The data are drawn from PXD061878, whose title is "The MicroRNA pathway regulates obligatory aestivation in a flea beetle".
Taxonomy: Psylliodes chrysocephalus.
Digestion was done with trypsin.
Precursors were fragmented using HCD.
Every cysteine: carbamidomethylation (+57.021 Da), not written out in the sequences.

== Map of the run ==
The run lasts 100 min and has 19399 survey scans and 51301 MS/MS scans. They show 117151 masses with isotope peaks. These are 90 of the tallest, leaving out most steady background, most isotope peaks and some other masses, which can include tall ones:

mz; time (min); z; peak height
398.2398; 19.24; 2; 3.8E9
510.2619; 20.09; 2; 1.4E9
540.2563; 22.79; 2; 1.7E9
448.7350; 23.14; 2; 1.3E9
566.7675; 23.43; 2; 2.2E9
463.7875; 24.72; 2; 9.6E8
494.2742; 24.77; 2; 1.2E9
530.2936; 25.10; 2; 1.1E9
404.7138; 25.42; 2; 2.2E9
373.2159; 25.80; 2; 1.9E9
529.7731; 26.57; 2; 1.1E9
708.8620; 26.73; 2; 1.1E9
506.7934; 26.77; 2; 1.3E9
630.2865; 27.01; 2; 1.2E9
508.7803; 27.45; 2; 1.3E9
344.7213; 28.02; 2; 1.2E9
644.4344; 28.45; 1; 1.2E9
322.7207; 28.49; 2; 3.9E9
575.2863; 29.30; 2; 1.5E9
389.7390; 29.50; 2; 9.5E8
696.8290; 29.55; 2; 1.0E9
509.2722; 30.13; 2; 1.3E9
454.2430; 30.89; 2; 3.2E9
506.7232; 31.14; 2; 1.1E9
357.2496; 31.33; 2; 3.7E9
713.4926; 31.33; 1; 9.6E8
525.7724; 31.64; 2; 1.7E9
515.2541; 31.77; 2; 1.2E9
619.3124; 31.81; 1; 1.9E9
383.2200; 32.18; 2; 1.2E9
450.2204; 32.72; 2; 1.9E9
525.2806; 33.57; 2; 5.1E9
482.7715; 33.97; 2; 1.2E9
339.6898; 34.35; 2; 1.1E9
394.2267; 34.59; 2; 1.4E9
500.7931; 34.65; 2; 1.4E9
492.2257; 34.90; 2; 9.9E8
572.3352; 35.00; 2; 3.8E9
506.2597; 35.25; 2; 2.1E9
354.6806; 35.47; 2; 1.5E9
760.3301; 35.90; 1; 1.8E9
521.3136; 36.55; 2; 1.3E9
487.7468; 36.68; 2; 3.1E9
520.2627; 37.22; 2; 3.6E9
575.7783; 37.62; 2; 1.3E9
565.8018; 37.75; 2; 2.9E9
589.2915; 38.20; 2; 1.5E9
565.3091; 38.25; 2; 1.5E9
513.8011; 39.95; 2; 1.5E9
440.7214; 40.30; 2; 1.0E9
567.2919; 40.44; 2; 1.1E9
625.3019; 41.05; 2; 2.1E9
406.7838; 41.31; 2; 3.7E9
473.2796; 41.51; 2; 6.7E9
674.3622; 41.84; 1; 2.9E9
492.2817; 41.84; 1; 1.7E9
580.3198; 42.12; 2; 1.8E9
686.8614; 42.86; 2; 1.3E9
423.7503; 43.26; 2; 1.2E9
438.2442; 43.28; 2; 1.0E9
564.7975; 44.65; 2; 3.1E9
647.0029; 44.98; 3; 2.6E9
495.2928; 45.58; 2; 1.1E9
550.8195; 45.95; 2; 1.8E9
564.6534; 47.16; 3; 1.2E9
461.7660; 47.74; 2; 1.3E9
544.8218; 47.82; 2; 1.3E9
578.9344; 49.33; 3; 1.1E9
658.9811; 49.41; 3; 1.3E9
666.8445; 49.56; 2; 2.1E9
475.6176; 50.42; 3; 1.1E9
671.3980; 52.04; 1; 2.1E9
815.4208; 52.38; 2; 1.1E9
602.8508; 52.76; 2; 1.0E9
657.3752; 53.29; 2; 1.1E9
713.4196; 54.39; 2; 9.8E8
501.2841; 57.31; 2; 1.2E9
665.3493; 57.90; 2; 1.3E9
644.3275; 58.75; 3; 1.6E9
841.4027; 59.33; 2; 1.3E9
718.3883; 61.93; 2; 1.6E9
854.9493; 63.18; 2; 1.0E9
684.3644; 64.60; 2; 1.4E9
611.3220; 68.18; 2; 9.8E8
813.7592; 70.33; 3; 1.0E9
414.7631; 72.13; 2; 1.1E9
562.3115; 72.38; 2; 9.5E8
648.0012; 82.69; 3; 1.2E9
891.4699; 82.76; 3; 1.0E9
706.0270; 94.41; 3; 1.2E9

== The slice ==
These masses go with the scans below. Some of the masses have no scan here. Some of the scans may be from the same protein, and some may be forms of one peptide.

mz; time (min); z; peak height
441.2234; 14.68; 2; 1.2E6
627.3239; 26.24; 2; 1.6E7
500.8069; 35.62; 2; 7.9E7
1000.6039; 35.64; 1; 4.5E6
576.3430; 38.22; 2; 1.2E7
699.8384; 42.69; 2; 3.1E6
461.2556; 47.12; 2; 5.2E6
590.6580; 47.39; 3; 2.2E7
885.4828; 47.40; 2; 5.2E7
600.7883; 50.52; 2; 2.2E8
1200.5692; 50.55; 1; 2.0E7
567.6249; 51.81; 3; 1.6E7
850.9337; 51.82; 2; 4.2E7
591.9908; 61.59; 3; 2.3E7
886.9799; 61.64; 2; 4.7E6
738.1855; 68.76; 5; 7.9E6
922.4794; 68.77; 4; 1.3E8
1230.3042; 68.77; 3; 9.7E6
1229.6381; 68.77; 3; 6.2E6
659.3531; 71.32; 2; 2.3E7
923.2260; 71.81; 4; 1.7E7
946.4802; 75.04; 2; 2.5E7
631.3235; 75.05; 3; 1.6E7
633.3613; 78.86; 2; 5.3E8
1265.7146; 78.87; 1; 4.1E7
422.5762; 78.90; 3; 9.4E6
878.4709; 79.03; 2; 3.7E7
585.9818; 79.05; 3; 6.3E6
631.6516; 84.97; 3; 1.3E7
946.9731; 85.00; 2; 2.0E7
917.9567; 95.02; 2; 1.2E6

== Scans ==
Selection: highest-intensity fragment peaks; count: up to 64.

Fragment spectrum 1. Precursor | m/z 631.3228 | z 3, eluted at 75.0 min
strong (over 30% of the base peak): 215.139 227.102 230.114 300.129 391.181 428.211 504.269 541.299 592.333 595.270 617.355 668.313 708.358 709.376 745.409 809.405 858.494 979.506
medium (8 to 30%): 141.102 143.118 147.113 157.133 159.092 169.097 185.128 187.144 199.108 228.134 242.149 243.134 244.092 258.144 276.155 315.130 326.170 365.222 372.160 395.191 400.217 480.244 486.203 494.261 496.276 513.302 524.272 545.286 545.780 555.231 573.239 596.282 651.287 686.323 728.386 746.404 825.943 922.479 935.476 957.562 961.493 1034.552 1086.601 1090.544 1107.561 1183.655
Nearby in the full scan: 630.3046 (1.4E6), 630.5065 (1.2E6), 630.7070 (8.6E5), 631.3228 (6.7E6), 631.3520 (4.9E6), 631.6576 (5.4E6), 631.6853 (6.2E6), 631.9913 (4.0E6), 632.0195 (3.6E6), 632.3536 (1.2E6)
Interpreted peaks: 147.113: y1 +K, 365.222: y3 +FA, 480.244: y4 +D, 595.270: y5 +D, 708.358: y6 +I, 809.405: y7 +T, 922.479: y8 +L, 979.506: y9 +G, 1107.561: y10 +Q, 300.129: b3 +NGQ, 486.203: b4 +W, 573.239: b5 +S, 686.323: b6 +I, 961.493: y9-H2O, 1090.544: y10-NH3, 545.286: y10-H2O++, 555.231: b5-H2O, 668.313: b6-H2O, 400.217: int(QGLT), 159.092: imm(W)
Proposed peptides:
1. NGQWSIVQGLTIDDFAK, near certain
From: Malate dehydrogenase (PSYICH_LOCUS7078, A0A9P0GDA6)

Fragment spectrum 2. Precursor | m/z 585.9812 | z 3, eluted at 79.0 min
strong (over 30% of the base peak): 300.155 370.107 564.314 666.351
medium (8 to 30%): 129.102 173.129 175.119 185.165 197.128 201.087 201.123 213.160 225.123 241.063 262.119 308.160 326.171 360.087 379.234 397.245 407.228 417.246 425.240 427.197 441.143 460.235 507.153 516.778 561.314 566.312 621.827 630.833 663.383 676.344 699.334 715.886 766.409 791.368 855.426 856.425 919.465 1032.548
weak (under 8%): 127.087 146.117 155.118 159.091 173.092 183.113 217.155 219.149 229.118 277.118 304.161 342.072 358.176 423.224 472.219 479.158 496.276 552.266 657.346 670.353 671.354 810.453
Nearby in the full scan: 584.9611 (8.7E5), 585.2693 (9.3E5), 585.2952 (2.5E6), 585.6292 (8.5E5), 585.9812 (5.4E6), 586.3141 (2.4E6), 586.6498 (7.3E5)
Interpreted peaks: 175.119: y1 +R, 561.314: y4 +SWL, 676.344: y5 +D, 791.368: y6 +D, 919.465: y7 +K, 460.235: y7++, 1032.548: y8 +I, 516.778: y8++, 566.312: y9++ +V, 630.833: y10++ +E, 666.351: y11++ +A, 715.886: y12++ +V, 766.409: y13++ +T, 225.123: b2 +[Gln->pyro-Glu]-QL, 326.171: b3 +T, 425.240: b4 +V, 496.276: b5 +A, 621.827: y10-H2O++, 657.346: y11-H2O++, 308.160: b3-H2O, 407.228: b4-H2O, 197.128: a2, 397.245: a4, 173.092: int(AE-CO), 173.129: int(TV-CO), 183.113: int(TV-H2O), 185.165: int(VI-CO), 201.087: int(AE), 201.123: int(TV), 213.160: int(VI), 229.118: int(EV), 300.155: int(VAE), 159.091: imm(W)
Proposed peptides:
1. [Gln->pyro-Glu]-QLTVAEVIKDDSWLR, near certain
From: Malate dehydrogenase (PSYICH_LOCUS7078, A0A9P0GDA6)

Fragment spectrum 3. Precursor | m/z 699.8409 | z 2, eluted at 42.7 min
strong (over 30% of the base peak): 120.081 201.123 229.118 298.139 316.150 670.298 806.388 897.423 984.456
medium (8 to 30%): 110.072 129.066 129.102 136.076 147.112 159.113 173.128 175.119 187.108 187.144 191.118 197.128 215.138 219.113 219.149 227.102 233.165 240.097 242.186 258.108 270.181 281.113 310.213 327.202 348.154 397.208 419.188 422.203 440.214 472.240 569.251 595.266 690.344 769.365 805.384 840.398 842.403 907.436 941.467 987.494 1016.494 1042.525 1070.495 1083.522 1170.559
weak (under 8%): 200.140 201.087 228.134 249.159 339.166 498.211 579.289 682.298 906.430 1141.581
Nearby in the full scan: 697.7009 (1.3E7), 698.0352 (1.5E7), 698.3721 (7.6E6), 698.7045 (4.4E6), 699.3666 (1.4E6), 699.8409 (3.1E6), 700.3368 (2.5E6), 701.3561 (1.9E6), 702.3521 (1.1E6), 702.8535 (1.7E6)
Interpreted peaks: 175.119: y1 +R, 498.211: y3 +CY, 569.251: y4 +A, 670.298: y5 +T, 769.365: y6 +V, 840.398: y7 +A, 897.423: y8 +G, 984.456: y9 +S, 1083.522: y10 +V, 1170.559: y11 +S, 229.118: b2 +DL, 316.150: b3 +S, 440.214: y8-H2O++, 298.139: b3-H2O, 397.208: b4-H2O, 201.123: a2, 129.066: int(GA), 159.113: int(SV-CO), 187.108: int(SV), 228.134: int(GAV), 136.076: imm(Y)
Proposed peptides:
1. DLSVSGAVTACYR, near certain
From: Large ribosomal subunit protein eL20 (PSYICH_LOCUS14733, A0A9P0D837)

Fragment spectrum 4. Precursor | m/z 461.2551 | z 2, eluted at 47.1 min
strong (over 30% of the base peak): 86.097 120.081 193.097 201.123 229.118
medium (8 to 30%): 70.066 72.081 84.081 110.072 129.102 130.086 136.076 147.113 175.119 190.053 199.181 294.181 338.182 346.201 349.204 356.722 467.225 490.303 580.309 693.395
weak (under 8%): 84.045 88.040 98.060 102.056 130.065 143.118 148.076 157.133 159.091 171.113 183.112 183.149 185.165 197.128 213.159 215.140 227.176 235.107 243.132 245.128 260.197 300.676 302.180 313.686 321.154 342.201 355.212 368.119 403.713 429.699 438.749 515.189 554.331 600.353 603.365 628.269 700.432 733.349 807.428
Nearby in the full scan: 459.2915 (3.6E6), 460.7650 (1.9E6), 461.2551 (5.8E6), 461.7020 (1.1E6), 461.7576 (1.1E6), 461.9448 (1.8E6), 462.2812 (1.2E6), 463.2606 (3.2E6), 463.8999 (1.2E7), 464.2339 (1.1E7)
Interpreted peaks: 175.119: y1 +R, 338.182: y2 +Y, 467.225: y3 +E, 580.309: y4 +L, 693.395: y5 +L, 229.118: b2 +DL, 342.201: b3 +L, 321.154: y2-NH3, 88.040: a1, 201.123: a2, 199.181: int(LL-CO), 215.140: int(LE-CO), 227.176: int(LL), 243.132: int(LE), 84.045: imm(E-H2O), 86.097: imm(L/I), 102.056: imm(E), 136.076: imm(Y)
Proposed peptides:
1. DLLLEYR, near certain
From: Protein kinase domain-containing protein (PSYICH_LOCUS14906, A0A9P0DDH7)

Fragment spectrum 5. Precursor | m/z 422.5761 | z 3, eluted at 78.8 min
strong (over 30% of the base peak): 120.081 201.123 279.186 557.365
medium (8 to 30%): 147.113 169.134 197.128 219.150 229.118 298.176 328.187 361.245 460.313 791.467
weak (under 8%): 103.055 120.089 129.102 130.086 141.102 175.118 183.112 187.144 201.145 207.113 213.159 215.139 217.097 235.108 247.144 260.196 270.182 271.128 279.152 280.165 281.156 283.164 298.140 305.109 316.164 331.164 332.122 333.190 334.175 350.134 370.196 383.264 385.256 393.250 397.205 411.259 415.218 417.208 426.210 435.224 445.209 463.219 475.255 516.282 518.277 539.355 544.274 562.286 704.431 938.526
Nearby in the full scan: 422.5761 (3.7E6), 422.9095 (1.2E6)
Interpreted peaks: 147.113: y1 +K, 260.196: y2 +I, 361.245: y3 +T, 460.313: y4 +V, 557.365: y5 +P, 279.186: y5++, 704.431: y6 +F, 791.467: y7 +S, 938.526: y8 +F, 229.118: b2 +DL, 328.187: b3 +V, 475.255: b4 +F, 562.286: b5 +S, 129.102: y1-H2O, 130.086: y1-NH3, 539.355: y5-H2O, 270.182: y5-H2O++, 544.274: b5-H2O, 201.123: a2, 169.134: int(PV-CO), 187.144: int(TI-CO), 197.128: int(PV), 207.113: int(FS-CO), 213.159: int(LV), 215.139: int(TI), 217.097: int(FS-H2O), 219.150: int(VF-CO), 235.108: int(FS), 247.144: int(VF), 280.165: int(PVT-H2O), 298.176: int(PVT), 316.164: int(VFS-H2O), 334.175: int(VFS), 411.259: int(PVTI), 120.081: imm(F)
Proposed peptides:
1. DLVFSFPVTIK, near certain
From: Malate dehydrogenase (PSYICH_LOCUS7078, A0A9P0GDA6)

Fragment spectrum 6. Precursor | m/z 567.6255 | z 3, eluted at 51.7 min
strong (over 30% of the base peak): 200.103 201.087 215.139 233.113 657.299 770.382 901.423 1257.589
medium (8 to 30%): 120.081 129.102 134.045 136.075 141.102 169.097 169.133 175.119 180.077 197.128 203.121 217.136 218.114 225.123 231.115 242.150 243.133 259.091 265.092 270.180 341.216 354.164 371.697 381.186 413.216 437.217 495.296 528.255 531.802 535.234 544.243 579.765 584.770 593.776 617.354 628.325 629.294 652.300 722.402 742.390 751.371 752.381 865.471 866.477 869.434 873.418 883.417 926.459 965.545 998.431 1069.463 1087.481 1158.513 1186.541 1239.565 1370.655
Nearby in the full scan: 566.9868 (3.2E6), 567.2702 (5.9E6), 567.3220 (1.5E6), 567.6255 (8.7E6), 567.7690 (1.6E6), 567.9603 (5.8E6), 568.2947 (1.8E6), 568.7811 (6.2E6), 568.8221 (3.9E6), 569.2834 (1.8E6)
Interpreted peaks: 218.114: y2 +QA, 243.133: b2 +EL, 1087.481: b9, 544.243: b9++, 1186.541: b10 +V, 593.776: b10++, 1257.589: b11 +A, 629.294: b11++, 1370.655: b12 +I, 742.390: b13++ +I, 200.103: y2-H2O, 201.087: y2-NH3, 225.123: b2-H2O, 354.164: b3-H2O, 998.431: b8-H2O, 1069.463: b9-H2O, 535.234: b9-H2O++, 584.770: b10-H2O++, 1239.565: b11-H2O, 215.139: a2, 242.150: int(AVA)
Proposed peptides:
1. ELEEEKEEAVAIIQA, very likely
From: Malate dehydrogenase (PSYICH_LOCUS7078, A0A9P0GDA6)

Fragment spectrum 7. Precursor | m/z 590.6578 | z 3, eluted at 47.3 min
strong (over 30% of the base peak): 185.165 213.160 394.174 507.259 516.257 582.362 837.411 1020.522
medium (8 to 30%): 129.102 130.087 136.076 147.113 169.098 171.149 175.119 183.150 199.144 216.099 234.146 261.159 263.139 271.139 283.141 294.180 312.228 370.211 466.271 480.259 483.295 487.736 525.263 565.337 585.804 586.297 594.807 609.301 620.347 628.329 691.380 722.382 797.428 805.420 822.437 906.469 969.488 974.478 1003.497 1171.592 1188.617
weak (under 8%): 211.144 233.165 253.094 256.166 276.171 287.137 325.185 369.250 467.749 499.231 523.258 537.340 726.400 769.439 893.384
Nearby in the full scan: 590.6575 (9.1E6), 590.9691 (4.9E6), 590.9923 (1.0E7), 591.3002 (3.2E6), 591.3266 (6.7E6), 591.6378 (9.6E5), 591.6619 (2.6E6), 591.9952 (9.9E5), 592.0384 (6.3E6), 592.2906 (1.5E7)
Interpreted peaks: 147.113: y1 +K, 234.146: y2 +S, 394.174: y3 +C, 507.259: y4 +I, 620.347: y5 +L, 691.380: y6 +A, 805.420: y7 +N, 906.469: y8 +T, 1020.522: y9 +N, 1188.617: y11 +PA, 594.807: y11++, 213.160: b2 +VL, 312.228: b3 +V, 582.362: b6 +VGN, 129.102: y1-H2O, 130.087: y1-NH3, 1003.497: y9-NH3, 1171.592: y11-NH3, 585.804: y11-H2O++, 586.297: y11-NH3++, 565.337: b6-NH3, 185.165: a2, 169.098: int(PA), 171.149: int(VV-CO), 199.144: int(VV), 216.099: int(NT), 256.166: int(VVG), 271.139: int(VGN), 283.141: int(NPA), 287.137: int(ANT), 369.250: int(LVVG), 370.211: int(VVGN)
Proposed peptides:
1. VLVVGNPANTNALICSK, near certain
From: Malate dehydrogenase (PSYICH_LOCUS7078, A0A9P0GDA6)

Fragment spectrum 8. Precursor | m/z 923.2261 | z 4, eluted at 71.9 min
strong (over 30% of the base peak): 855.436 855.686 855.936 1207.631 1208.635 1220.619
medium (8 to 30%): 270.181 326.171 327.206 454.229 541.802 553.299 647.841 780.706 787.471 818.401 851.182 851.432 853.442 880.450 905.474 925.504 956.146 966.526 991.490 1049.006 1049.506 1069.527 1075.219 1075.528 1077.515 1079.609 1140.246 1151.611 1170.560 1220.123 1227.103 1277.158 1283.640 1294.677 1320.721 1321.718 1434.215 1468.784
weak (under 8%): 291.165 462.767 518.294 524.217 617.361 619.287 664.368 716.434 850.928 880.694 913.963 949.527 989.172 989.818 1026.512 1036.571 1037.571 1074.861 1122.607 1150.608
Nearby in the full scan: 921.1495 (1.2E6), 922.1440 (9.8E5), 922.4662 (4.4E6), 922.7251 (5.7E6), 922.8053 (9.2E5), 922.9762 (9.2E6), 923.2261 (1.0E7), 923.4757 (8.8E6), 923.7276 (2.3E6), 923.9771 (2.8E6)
Interpreted peaks: 291.165: y3 +SGK, 518.294: y5 +NL, 617.361: y6 +V, 716.434: y7 +V, 787.471: y8 +A, 462.767: y9++ +H, 541.802: y11++ +AS, 1294.677: y13 +PD, 647.841: y13++, 991.490: y19++, 1049.006: y20++ +N[Deamidated], 1077.515: y21++ +G, 1170.560: y22++ +W, 780.706: y22+++, 1227.103: y23++ +I, 818.401: y23+++, 1283.640: y24++ +I, 956.146: y27+++ +SNV, 989.172: y28+++ +V, 1074.861: y30+++ +EQ, 1140.246: y32+++ +PV, 855.436: y32++++, 270.181: b3 +IGV, 1122.607: b11, 326.171: int(PVE), 454.229: int(PVEQ), 553.299: int(PVEQV), 855.686: y32++++ isotope, 855.936: y32++++ 2nd isotope, 1049.506: y20++ isotope
Proposed peptides:
1. IGVPVEQVSNVIIWGN[Deamidated]HSSTQFPDASHAVVNLSGK as its M+2 isotope, very likely
From: Malate dehydrogenase (PSYICH_LOCUS7078, A0A9P0GDA6)

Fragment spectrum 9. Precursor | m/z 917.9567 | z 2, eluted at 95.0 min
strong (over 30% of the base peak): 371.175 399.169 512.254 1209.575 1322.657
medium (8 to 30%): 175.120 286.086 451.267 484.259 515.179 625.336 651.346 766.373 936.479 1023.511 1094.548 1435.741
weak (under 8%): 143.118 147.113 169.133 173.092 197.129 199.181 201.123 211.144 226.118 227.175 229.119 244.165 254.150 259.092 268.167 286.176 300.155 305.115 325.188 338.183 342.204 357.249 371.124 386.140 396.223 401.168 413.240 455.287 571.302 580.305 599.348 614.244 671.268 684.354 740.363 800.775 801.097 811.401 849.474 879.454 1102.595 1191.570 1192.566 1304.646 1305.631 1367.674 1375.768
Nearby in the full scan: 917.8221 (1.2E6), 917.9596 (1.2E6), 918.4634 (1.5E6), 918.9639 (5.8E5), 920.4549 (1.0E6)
Interpreted peaks: none made
Proposed peptides: no confident match

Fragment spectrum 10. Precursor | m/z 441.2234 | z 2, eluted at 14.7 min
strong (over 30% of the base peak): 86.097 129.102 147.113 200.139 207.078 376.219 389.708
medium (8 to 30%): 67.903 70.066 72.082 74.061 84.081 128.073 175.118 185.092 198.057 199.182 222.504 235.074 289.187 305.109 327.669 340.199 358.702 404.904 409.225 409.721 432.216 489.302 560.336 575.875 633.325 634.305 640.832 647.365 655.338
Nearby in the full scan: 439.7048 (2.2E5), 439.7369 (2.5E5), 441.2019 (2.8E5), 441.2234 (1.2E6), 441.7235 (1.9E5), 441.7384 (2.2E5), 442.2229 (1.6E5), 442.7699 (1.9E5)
Interpreted peaks: 147.113: y1 +K, 289.187: y3 +AA, 376.219: y4 +S, 489.302: y5 +L, 560.336: y6 +A, 647.365: y7 +S, 235.074: b2 +M[Oxidation]S, 129.102: y1-H2O, 200.139: y2-H2O, 358.702: y8-H2O++, 207.078: a2, 409.225: precursor-CH4SO++, 432.216: precursor-H2O++, 84.081: imm(K-NH3), 86.097: imm(L/I)
Proposed peptides:
1. M[Oxidation]SSALSAAK, near certain
From: Malate dehydrogenase (PSYICH_LOCUS7078, A0A9P0GDA6)

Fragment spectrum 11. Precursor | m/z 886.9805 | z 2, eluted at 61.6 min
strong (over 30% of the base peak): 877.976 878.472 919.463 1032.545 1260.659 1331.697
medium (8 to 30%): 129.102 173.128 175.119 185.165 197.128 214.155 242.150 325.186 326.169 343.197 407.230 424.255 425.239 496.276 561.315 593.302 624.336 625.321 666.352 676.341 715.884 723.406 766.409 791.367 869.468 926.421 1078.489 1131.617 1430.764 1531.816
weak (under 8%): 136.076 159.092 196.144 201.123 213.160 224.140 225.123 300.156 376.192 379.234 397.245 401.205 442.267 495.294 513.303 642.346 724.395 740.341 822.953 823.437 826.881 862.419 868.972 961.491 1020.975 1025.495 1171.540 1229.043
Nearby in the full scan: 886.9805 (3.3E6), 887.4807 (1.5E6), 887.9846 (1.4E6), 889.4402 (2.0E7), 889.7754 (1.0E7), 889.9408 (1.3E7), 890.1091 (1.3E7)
Against scan 2, the neutral mass is about 17.02 Da heavier. Recurring here: that scan's y4, y5, y6, y7, y8, y11++, y12++ and y13++. Shifted by that mass: scan 2's b2 to 242.150, b3 to 343.197, b4 to 442.267, b5 to 513.303.
Interpreted peaks: 175.119: y1 +R, 561.315: y4 +SWL, 676.341: y5 +D, 791.367: y6 +D, 919.463: y7 +K, 1032.545: y8 +I, 1131.617: y9 +V, 1260.659: y10 +E, 1331.697: y11 +A, 666.352: y11++, 1430.764: y12 +V, 715.884: y12++, 1531.816: y13 +T, 766.409: y13++, 822.953: y14++ +L, 242.150: b2 +QL, 343.197: b3 +T, 442.267: b4 +V, 513.303: b5 +A, 642.346: b6 +E, 224.140: b2-H2O, 225.123: b2-NH3, 325.186: b3-H2O, 326.169: b3-NH3, 424.255: b4-H2O, 425.239: b4-NH3, 495.294: b5-H2O, 496.276: b5-NH3, 624.336: b6-H2O, 625.321: b6-NH3, 723.406: b7-H2O, 724.395: b7-NH3, 214.155: a2, 877.976: precursor-H2O++, 878.472: precursor-NH3++, 173.128: int(TV-CO), 185.165: int(VI-CO), 201.123: int(TV), 213.160: int(VI), 300.156: int(VAE), 401.205: int(TVAE), 159.092: imm(W)
Proposed peptides:
1. QLTVAEVIKDDSWLR, near certain
From: Malate dehydrogenase (PSYICH_LOCUS7078, A0A9P0GDA6)

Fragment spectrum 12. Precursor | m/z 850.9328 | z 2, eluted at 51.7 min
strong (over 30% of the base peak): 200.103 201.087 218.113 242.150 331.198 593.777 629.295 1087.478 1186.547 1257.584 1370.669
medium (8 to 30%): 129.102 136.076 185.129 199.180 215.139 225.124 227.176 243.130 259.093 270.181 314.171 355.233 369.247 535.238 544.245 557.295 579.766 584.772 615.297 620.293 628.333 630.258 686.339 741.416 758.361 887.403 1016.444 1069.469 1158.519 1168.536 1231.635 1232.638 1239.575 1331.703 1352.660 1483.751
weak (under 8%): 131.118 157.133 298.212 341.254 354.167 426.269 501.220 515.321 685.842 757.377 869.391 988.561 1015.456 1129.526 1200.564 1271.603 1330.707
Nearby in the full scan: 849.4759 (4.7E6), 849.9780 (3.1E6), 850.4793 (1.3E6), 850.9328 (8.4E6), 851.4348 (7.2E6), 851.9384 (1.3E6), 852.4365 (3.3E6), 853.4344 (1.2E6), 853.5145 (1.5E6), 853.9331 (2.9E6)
Same neutral mass as scan 6, in a different charge state and at about the same time. Recurring here: scan 6's b9, b9++, b10, b10++, b11, b11++, b12 and y2.
Interpreted peaks: 218.113: y2 +QA, 331.198: y3 +I, 515.321: y5 +AI, 501.220: b4, 630.258: b5 +E, 758.361: b6 +K, 887.403: b7 +E, 1016.444: b8 +E, 1087.478: b9 +A, 544.245: b9++, 1186.547: b10 +V, 593.777: b10++, 1257.584: b11 +A, 629.295: b11++, 1370.669: b12 +I, 685.842: b12++, 1483.751: b13 +I, 200.103: y2-H2O, 201.087: y2-NH3, 314.171: y3-NH3, 426.269: y4-H2O, 225.124: b2-H2O, 354.167: b3-H2O, 869.391: b7-H2O, 1069.469: b9-H2O, 535.238: b9-H2O++, 1168.536: b10-H2O, 584.772: b10-H2O++, 1239.575: b11-H2O, 620.293: b11-H2O++, 1352.660: b12-H2O, 215.139: a2, 157.133: int(AI-CO), 185.129: int(AI), 199.180: int(II-CO), 227.176: int(II), 242.150: int(IQ), 259.093: int(EE), 298.212: int(AII), 355.233: int(IIQ), 686.339: b12++ isotope
Proposed peptides:
1. ELEEEKEEAVAIIQA, near certain
From: Malate dehydrogenase (PSYICH_LOCUS7078, A0A9P0GDA6)

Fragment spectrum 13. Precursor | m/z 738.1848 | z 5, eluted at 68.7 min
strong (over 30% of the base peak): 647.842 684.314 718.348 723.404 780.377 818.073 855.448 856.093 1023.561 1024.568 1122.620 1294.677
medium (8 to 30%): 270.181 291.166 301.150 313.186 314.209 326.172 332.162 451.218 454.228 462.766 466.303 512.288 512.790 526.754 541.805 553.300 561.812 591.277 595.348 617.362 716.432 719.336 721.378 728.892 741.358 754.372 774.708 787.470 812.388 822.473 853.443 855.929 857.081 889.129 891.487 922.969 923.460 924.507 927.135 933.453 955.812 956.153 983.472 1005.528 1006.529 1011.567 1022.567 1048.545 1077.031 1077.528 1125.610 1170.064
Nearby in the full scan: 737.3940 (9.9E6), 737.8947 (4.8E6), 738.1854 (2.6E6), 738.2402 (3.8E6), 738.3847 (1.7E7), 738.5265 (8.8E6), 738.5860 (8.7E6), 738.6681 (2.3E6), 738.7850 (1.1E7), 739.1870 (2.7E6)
Interpreted peaks: 291.166: y3 +SGK, 617.362: y6 +VNL, 716.432: y7 +V, 787.470: y8 +A, 462.766: y9++ +H, 1011.567: y10 +S, 541.805: y11++ +A, 1294.677: y13 +PD, 647.842: y13++, 721.378: y14++ +F, 922.969: y18++, 1077.031: y21++ +GNH, 718.348: y21+++, 1170.064: y22++ +W, 780.377: y22+++, 818.073: y23+++ +I, 955.812: y27+++, 270.181: b3 +IGV, 466.303: b5 +PV, 595.348: b6 +E, 723.404: b7 +Q, 822.473: b8 +V, 1023.561: b10 +SN, 1122.620: b11 +V, 891.487: b9-H2O, 1005.528: b10-H2O, 1006.529: b10-NH3, 301.150: int(VSN), 313.186: int(VVN), 326.172: int(PVE), 454.228: int(PVEQ), 553.300: int(PVEQV), 956.153: y27+++ isotope, 1024.568: b10 isotope, 1077.528: y21++ isotope
Proposed peptides:
1. IGVPVEQVSNVIIWGNHSSTQFPDASHAVVNLSGK, near certain
From: Malate dehydrogenase (PSYICH_LOCUS7078, A0A9P0GDA6)

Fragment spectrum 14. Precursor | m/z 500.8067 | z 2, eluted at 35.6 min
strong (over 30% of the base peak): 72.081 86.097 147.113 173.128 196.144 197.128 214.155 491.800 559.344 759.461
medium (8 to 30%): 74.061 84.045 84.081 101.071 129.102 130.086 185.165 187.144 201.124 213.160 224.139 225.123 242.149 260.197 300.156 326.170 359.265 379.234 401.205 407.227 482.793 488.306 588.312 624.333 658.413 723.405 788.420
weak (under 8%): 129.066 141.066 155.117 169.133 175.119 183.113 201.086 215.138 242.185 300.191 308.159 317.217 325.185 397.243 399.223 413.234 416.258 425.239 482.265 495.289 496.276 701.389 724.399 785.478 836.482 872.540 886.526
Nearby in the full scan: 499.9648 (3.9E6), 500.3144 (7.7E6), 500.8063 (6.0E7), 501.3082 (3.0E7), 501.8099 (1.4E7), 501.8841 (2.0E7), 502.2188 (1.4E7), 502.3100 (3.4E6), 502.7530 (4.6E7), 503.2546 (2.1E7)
Relative to scan 11, the neutral mass is about 772.35 Da lighter. The peaks in common include scan 11's b2. Shifted by that mass: scan 11's y7 to 147.113 (y1 here), y8 to 260.197 (y2 here), y9 to 359.265 (y3 here), y10 to 488.306 (y4 here), y11 to 559.344 (y5 here).
Interpreted peaks: 147.113: y1 +K, 260.197: y2 +I, 359.265: y3 +V, 488.306: y4 +E, 559.344: y5 +A, 658.413: y6 +V, 759.461: y7 +T, 872.540: y8 +L, 242.149: b2 +QL, 129.102: y1-H2O, 130.086: y1-NH3, 242.185: y2-H2O, 224.139: b2-H2O, 225.123: b2-NH3, 325.185: b3-H2O, 326.170: b3-NH3, 425.239: b4-NH3, 495.289: b5-H2O, 496.276: b5-NH3, 624.333: b6-H2O, 723.405: b7-H2O, 836.482: b8-H2O, 101.071: a1, 214.155: a2, 491.800: precursor-H2O++, 173.128: int(TV-CO), 183.113: int(TV-H2O), 187.144: int(LT-CO), 197.128: int(LT-H2O), 201.086: int(AE), 201.124: int(TV), 215.138: int(LT), 300.156: int(VAE), 399.223: int(VAEV), 401.205: int(TVAE), 72.081: imm(V), 74.061: imm(T), 84.045: imm(E-H2O), 84.081: imm(K-NH3), 86.097: imm(L/I)
Proposed peptides:
1. QLTVAEVIK, near certain
From: Malate dehydrogenase (PSYICH_LOCUS7078, A0A9P0GDA6)
Looks chimeric with: VLSIGDGIAR, 2+, precursor 500.79. Ions: 175.119: y1, 213.160: b2, 300.191: b3, 416.258: y4, 588.312: y6, 701.389: y7, 788.420: y8

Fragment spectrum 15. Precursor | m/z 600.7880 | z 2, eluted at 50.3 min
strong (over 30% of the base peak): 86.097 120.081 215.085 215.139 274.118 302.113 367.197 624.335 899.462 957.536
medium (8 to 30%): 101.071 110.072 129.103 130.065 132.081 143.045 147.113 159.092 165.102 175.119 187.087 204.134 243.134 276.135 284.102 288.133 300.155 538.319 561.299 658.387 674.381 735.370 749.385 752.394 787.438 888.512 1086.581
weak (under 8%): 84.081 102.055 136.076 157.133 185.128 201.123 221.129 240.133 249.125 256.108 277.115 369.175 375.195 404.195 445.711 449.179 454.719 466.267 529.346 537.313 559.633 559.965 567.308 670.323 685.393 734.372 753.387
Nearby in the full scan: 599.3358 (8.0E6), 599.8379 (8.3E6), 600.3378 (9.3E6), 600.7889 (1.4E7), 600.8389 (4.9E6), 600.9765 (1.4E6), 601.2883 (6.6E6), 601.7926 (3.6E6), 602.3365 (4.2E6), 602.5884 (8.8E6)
Interpreted peaks: 147.113: y1 +K, 204.134: y2 +G, 367.197: y3 +Y, 466.267: y4 +V, 567.308: y5 +T, 624.335: y6 +G, 752.394: y7 +Q, 899.462: y8 +F, 302.113: b2 +DW, 449.179: b3 +F, 129.103: y1-H2O, 735.370: y7-NH3, 284.102: b2-H2O, 274.118: a2, 201.123: int(TV), 276.135: int(FQ), 84.081: imm(K-NH3), 101.071: imm(Q), 120.081: imm(F), 136.076: imm(Y), 159.092: imm(W)
Proposed peptides:
1. DWFQGTVYGK, near certain
From: Malate dehydrogenase (PSYICH_LOCUS7078, A0A9P0GDA6)
Looks chimeric with: IEGLEELQLR, 2+, precursor 600.34. Ions: 175.119: y1, 243.134: b2, 300.155: b3, 529.346: y4, 658.387: y5, 957.536: y8, 1086.581: y9

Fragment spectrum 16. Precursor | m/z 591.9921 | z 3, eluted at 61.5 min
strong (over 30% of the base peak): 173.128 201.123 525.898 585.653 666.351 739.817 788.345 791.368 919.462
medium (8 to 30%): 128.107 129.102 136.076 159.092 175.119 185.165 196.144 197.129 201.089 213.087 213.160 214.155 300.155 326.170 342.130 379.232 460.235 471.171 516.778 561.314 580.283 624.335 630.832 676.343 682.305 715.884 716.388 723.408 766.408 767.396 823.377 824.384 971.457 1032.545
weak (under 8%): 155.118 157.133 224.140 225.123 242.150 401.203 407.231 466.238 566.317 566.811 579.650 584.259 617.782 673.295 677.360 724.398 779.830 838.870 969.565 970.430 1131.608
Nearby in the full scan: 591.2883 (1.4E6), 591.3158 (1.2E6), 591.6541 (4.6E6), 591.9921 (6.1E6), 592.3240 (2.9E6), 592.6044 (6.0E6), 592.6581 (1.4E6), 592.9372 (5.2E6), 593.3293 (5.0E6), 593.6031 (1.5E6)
Interpreted peaks: 175.119: y1 +R, 561.314: y4 +SWL, 676.343: y5 +D, 791.368: y6 +D, 919.462: y7 +K, 460.235: y7++, 1032.545: y8 +I, 516.778: y8++, 1131.608: y9 +V, 566.317: y9++, 630.832: y10++ +E, 666.351: y11++ +A, 715.884: y12++ +V, 766.408: y13++ +T, 242.150: b2 +QL, 224.140: b2-H2O, 225.123: b2-NH3, 326.170: b3-NH3, 624.335: b6-H2O, 723.408: b7-H2O, 214.155: a2, 585.653: precursor-H2O+++, 300.155: int(VAE), 401.203: int(TVAE), 159.092: imm(W), 716.388: y12++ isotope
Proposed peptides:
1. QLTVAEVIKDDSWLR as its M+1 isotope, near certain
From: Malate dehydrogenase (PSYICH_LOCUS7078, A0A9P0GDA6)

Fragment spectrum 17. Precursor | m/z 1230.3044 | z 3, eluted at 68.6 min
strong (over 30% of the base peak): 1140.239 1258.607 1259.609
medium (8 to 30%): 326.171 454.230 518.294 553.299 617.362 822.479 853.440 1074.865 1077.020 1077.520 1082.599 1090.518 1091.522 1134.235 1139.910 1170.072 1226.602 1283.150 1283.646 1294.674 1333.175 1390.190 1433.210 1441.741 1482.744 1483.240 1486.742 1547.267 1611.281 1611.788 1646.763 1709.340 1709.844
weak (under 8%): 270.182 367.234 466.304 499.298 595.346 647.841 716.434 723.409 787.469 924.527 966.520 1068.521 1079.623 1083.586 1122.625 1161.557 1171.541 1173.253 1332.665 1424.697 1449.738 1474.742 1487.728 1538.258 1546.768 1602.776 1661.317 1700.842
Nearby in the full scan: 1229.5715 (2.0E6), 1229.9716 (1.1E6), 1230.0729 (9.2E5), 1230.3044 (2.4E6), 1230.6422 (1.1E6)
Interpreted peaks: 518.294: y5, 617.362: y6 +V, 716.434: y7 +V, 787.469: y8 +A, 924.527: y9 +H, 1082.599: y11 +AS, 1294.674: y13 +PD, 647.841: y13++, 1441.741: y14 +F, 1077.020: y21++, 1170.072: y22++ +W, 1226.602: y23++ +I, 1283.150: y24++ +I, 1332.665: y25++ +V, 1433.210: y27++ +SN, 1482.744: y28++ +V, 1546.768: y29++ +Q, 1611.281: y30++ +E, 1709.340: y32++ +PV, 1139.910: y32+++, 270.182: b3 +IGV, 367.234: b4 +P, 466.304: b5 +V, 595.346: b6 +E, 723.409: b7 +Q, 822.479: b8 +V, 1122.625: b11 +SNV, 1424.697: y14-NH3, 1068.521: y21-NH3++, 1161.557: y22-NH3++, 1538.258: y29-NH3++, 1602.776: y30-NH3++, 1700.842: y32-NH3++, 326.171: int(PVE), 454.230: int(PVEQ), 553.299: int(PVEQV), 1077.520: y21++ isotope, 1140.239: y32+++ isotope, 1283.646: y24++ isotope, 1333.175: y25++ isotope, 1483.240: y28++ isotope, 1547.267: y29++ isotope, 1611.788: y30++ isotope, 1709.844: y32++ isotope
Proposed peptides:
1. IGVPVEQVSNVIIWGNHSSTQFPDASHAVVNLSGK as its M+2 isotope, likely
2. IGVPVEQVSN[Deamidated]VIIWGNHSSTQFPDASHAVVNLSGK as its M+1 isotope, long shot
From: Malate dehydrogenase (PSYICH_LOCUS7078, A0A9P0GDA6)

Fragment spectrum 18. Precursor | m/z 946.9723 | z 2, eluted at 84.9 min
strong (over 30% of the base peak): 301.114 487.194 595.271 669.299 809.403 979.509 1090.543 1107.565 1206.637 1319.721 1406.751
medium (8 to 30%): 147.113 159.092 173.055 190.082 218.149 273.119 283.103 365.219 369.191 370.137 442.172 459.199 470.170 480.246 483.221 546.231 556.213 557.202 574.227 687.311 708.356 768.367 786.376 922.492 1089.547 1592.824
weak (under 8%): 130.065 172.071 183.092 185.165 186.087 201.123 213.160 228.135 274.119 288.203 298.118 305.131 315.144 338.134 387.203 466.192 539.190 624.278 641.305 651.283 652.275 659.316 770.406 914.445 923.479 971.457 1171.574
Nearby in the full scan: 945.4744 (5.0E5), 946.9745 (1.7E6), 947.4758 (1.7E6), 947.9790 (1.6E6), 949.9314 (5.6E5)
Against scan 1, this peptide measures about 0.98 Da heavier. Shared peaks include scan 1's y3, y4, y5, y6, y7, y8, y9 and y10. Shifted by that mass: that scan's b3 to 301.114, b4 to 487.194, b5 to 574.227, b6 to 687.311.
Interpreted peaks: 147.113: y1 +K, 218.149: y2 +A, 365.219: y3 +F, 480.246: y4 +D, 595.271: y5 +D, 708.356: y6 +I, 809.403: y7 +T, 922.492: y8 +L, 979.509: y9 +G, 1107.565: y10 +Q, 1206.637: y11 +V, 1319.721: y12 +I, 1406.751: y13 +S, 1592.824: y14 +W, 173.055: b2 +N[Deamidated]G, 301.114: b3 +Q, 487.194: b4 +W, 574.227: b5 +S, 687.311: b6 +I, 786.376: b7 +V, 971.457: b9 +QG, 201.123: y2-NH3, 1089.547: y10-H2O, 1090.543: y10-NH3, 283.103: b3-H2O, 470.170: b4-NH3, 556.213: b5-H2O, 557.202: b5-NH3, 669.299: b6-H2O, 768.367: b7-H2O, 273.119: a3, 459.199: a4, 546.231: a5, 659.316: a6, 185.165: int(IV-CO), 186.087: int(GQ), 213.160: int(IV), 228.135: int(VQ), 274.119: int(WS), 315.144: int(QW), 369.191: int(WSI-H2O), 387.203: int(WSI), 159.092: imm(W)
Proposed peptides:
1. N[Deamidated]GQWSIVQGLTIDDFAK, near certain
From: Malate dehydrogenase (PSYICH_LOCUS7078, A0A9P0GDA6)

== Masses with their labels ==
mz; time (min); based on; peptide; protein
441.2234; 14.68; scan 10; M[Oxidation]SSALSAAK; Malate dehydrogenase (A0A9P0GDA6)
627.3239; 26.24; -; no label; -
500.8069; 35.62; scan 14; QLTVAEVIK; Malate dehydrogenase (A0A9P0GDA6)
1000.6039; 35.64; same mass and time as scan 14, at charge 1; QLTVAEVIK; Malate dehydrogenase (A0A9P0GDA6)
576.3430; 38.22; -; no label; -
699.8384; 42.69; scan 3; DLSVSGAVTACYR; Large ribosomal subunit protein eL20 (A0A9P0D837)
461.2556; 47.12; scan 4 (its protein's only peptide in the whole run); DLLLEYR; Protein kinase domain-containing protein (A0A9P0DDH7) (rests on one peptide)
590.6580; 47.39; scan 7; VLVVGNPANTNALICSK; Malate dehydrogenase (A0A9P0GDA6)
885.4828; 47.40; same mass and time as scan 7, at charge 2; VLVVGNPANTNALICSK; Malate dehydrogenase (A0A9P0GDA6)
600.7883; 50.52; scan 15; DWFQGTVYGK; Malate dehydrogenase (A0A9P0GDA6)
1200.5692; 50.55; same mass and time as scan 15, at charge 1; DWFQGTVYGK; Malate dehydrogenase (A0A9P0GDA6)
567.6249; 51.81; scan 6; ELEEEKEEAVAIIQA; Malate dehydrogenase (A0A9P0GDA6)
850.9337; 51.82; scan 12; ELEEEKEEAVAIIQA; Malate dehydrogenase (A0A9P0GDA6)
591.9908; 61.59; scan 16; QLTVAEVIKDDSWLR as its M+1 isotope; Malate dehydrogenase (A0A9P0GDA6)
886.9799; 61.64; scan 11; QLTVAEVIKDDSWLR; Malate dehydrogenase (A0A9P0GDA6)
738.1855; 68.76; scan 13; IGVPVEQVSNVIIWGNHSSTQFPDASHAVVNLSGK; Malate dehydrogenase (A0A9P0GDA6)
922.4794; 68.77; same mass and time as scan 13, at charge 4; IGVPVEQVSNVIIWGNHSSTQFPDASHAVVNLSGK; Malate dehydrogenase (A0A9P0GDA6)
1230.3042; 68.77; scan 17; IGVPVEQVSNVIIWGNHSSTQFPDASHAVVNLSGK as its M+2 isotope (uncertain); Malate dehydrogenase (A0A9P0GDA6)
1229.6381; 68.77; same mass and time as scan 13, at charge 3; IGVPVEQVSNVIIWGNHSSTQFPDASHAVVNLSGK; Malate dehydrogenase (A0A9P0GDA6)
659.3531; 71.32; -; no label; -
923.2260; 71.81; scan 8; IGVPVEQVSNVIIWGN[Deamidated]HSSTQFPDASHAVVNLSGK as its M+2 isotope; Malate dehydrogenase (A0A9P0GDA6)
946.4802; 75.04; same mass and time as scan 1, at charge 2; NGQWSIVQGLTIDDFAK; Malate dehydrogenase (A0A9P0GDA6)
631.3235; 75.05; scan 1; NGQWSIVQGLTIDDFAK; Malate dehydrogenase (A0A9P0GDA6)
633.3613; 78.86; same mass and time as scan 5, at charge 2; DLVFSFPVTIK; Malate dehydrogenase (A0A9P0GDA6)
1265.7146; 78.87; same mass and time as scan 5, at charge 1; DLVFSFPVTIK; Malate dehydrogenase (A0A9P0GDA6)
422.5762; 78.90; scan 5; DLVFSFPVTIK; Malate dehydrogenase (A0A9P0GDA6)
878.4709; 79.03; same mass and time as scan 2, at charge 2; [Gln->pyro-Glu]-QLTVAEVIKDDSWLR; Malate dehydrogenase (A0A9P0GDA6)
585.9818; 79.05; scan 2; [Gln->pyro-Glu]-QLTVAEVIKDDSWLR; Malate dehydrogenase (A0A9P0GDA6)
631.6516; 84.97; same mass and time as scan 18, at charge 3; N[Deamidated]GQWSIVQGLTIDDFAK; Malate dehydrogenase (A0A9P0GDA6)
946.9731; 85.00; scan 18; N[Deamidated]GQWSIVQGLTIDDFAK; Malate dehydrogenase (A0A9P0GDA6)
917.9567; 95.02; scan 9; no label; -

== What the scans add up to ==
- Scans 1, 2, 5, 6, 7, 8, 10, 11, 12, 13, 14, 15, 16, 17 and 18: 9 peptides of Malate dehydrogenase (PSYICH_LOCUS7078, A0A9P0GDA6). These scans cover residues 126-142, 171-220, 240-248, 256-265, 282-309 and 318-332 of its 332 residues.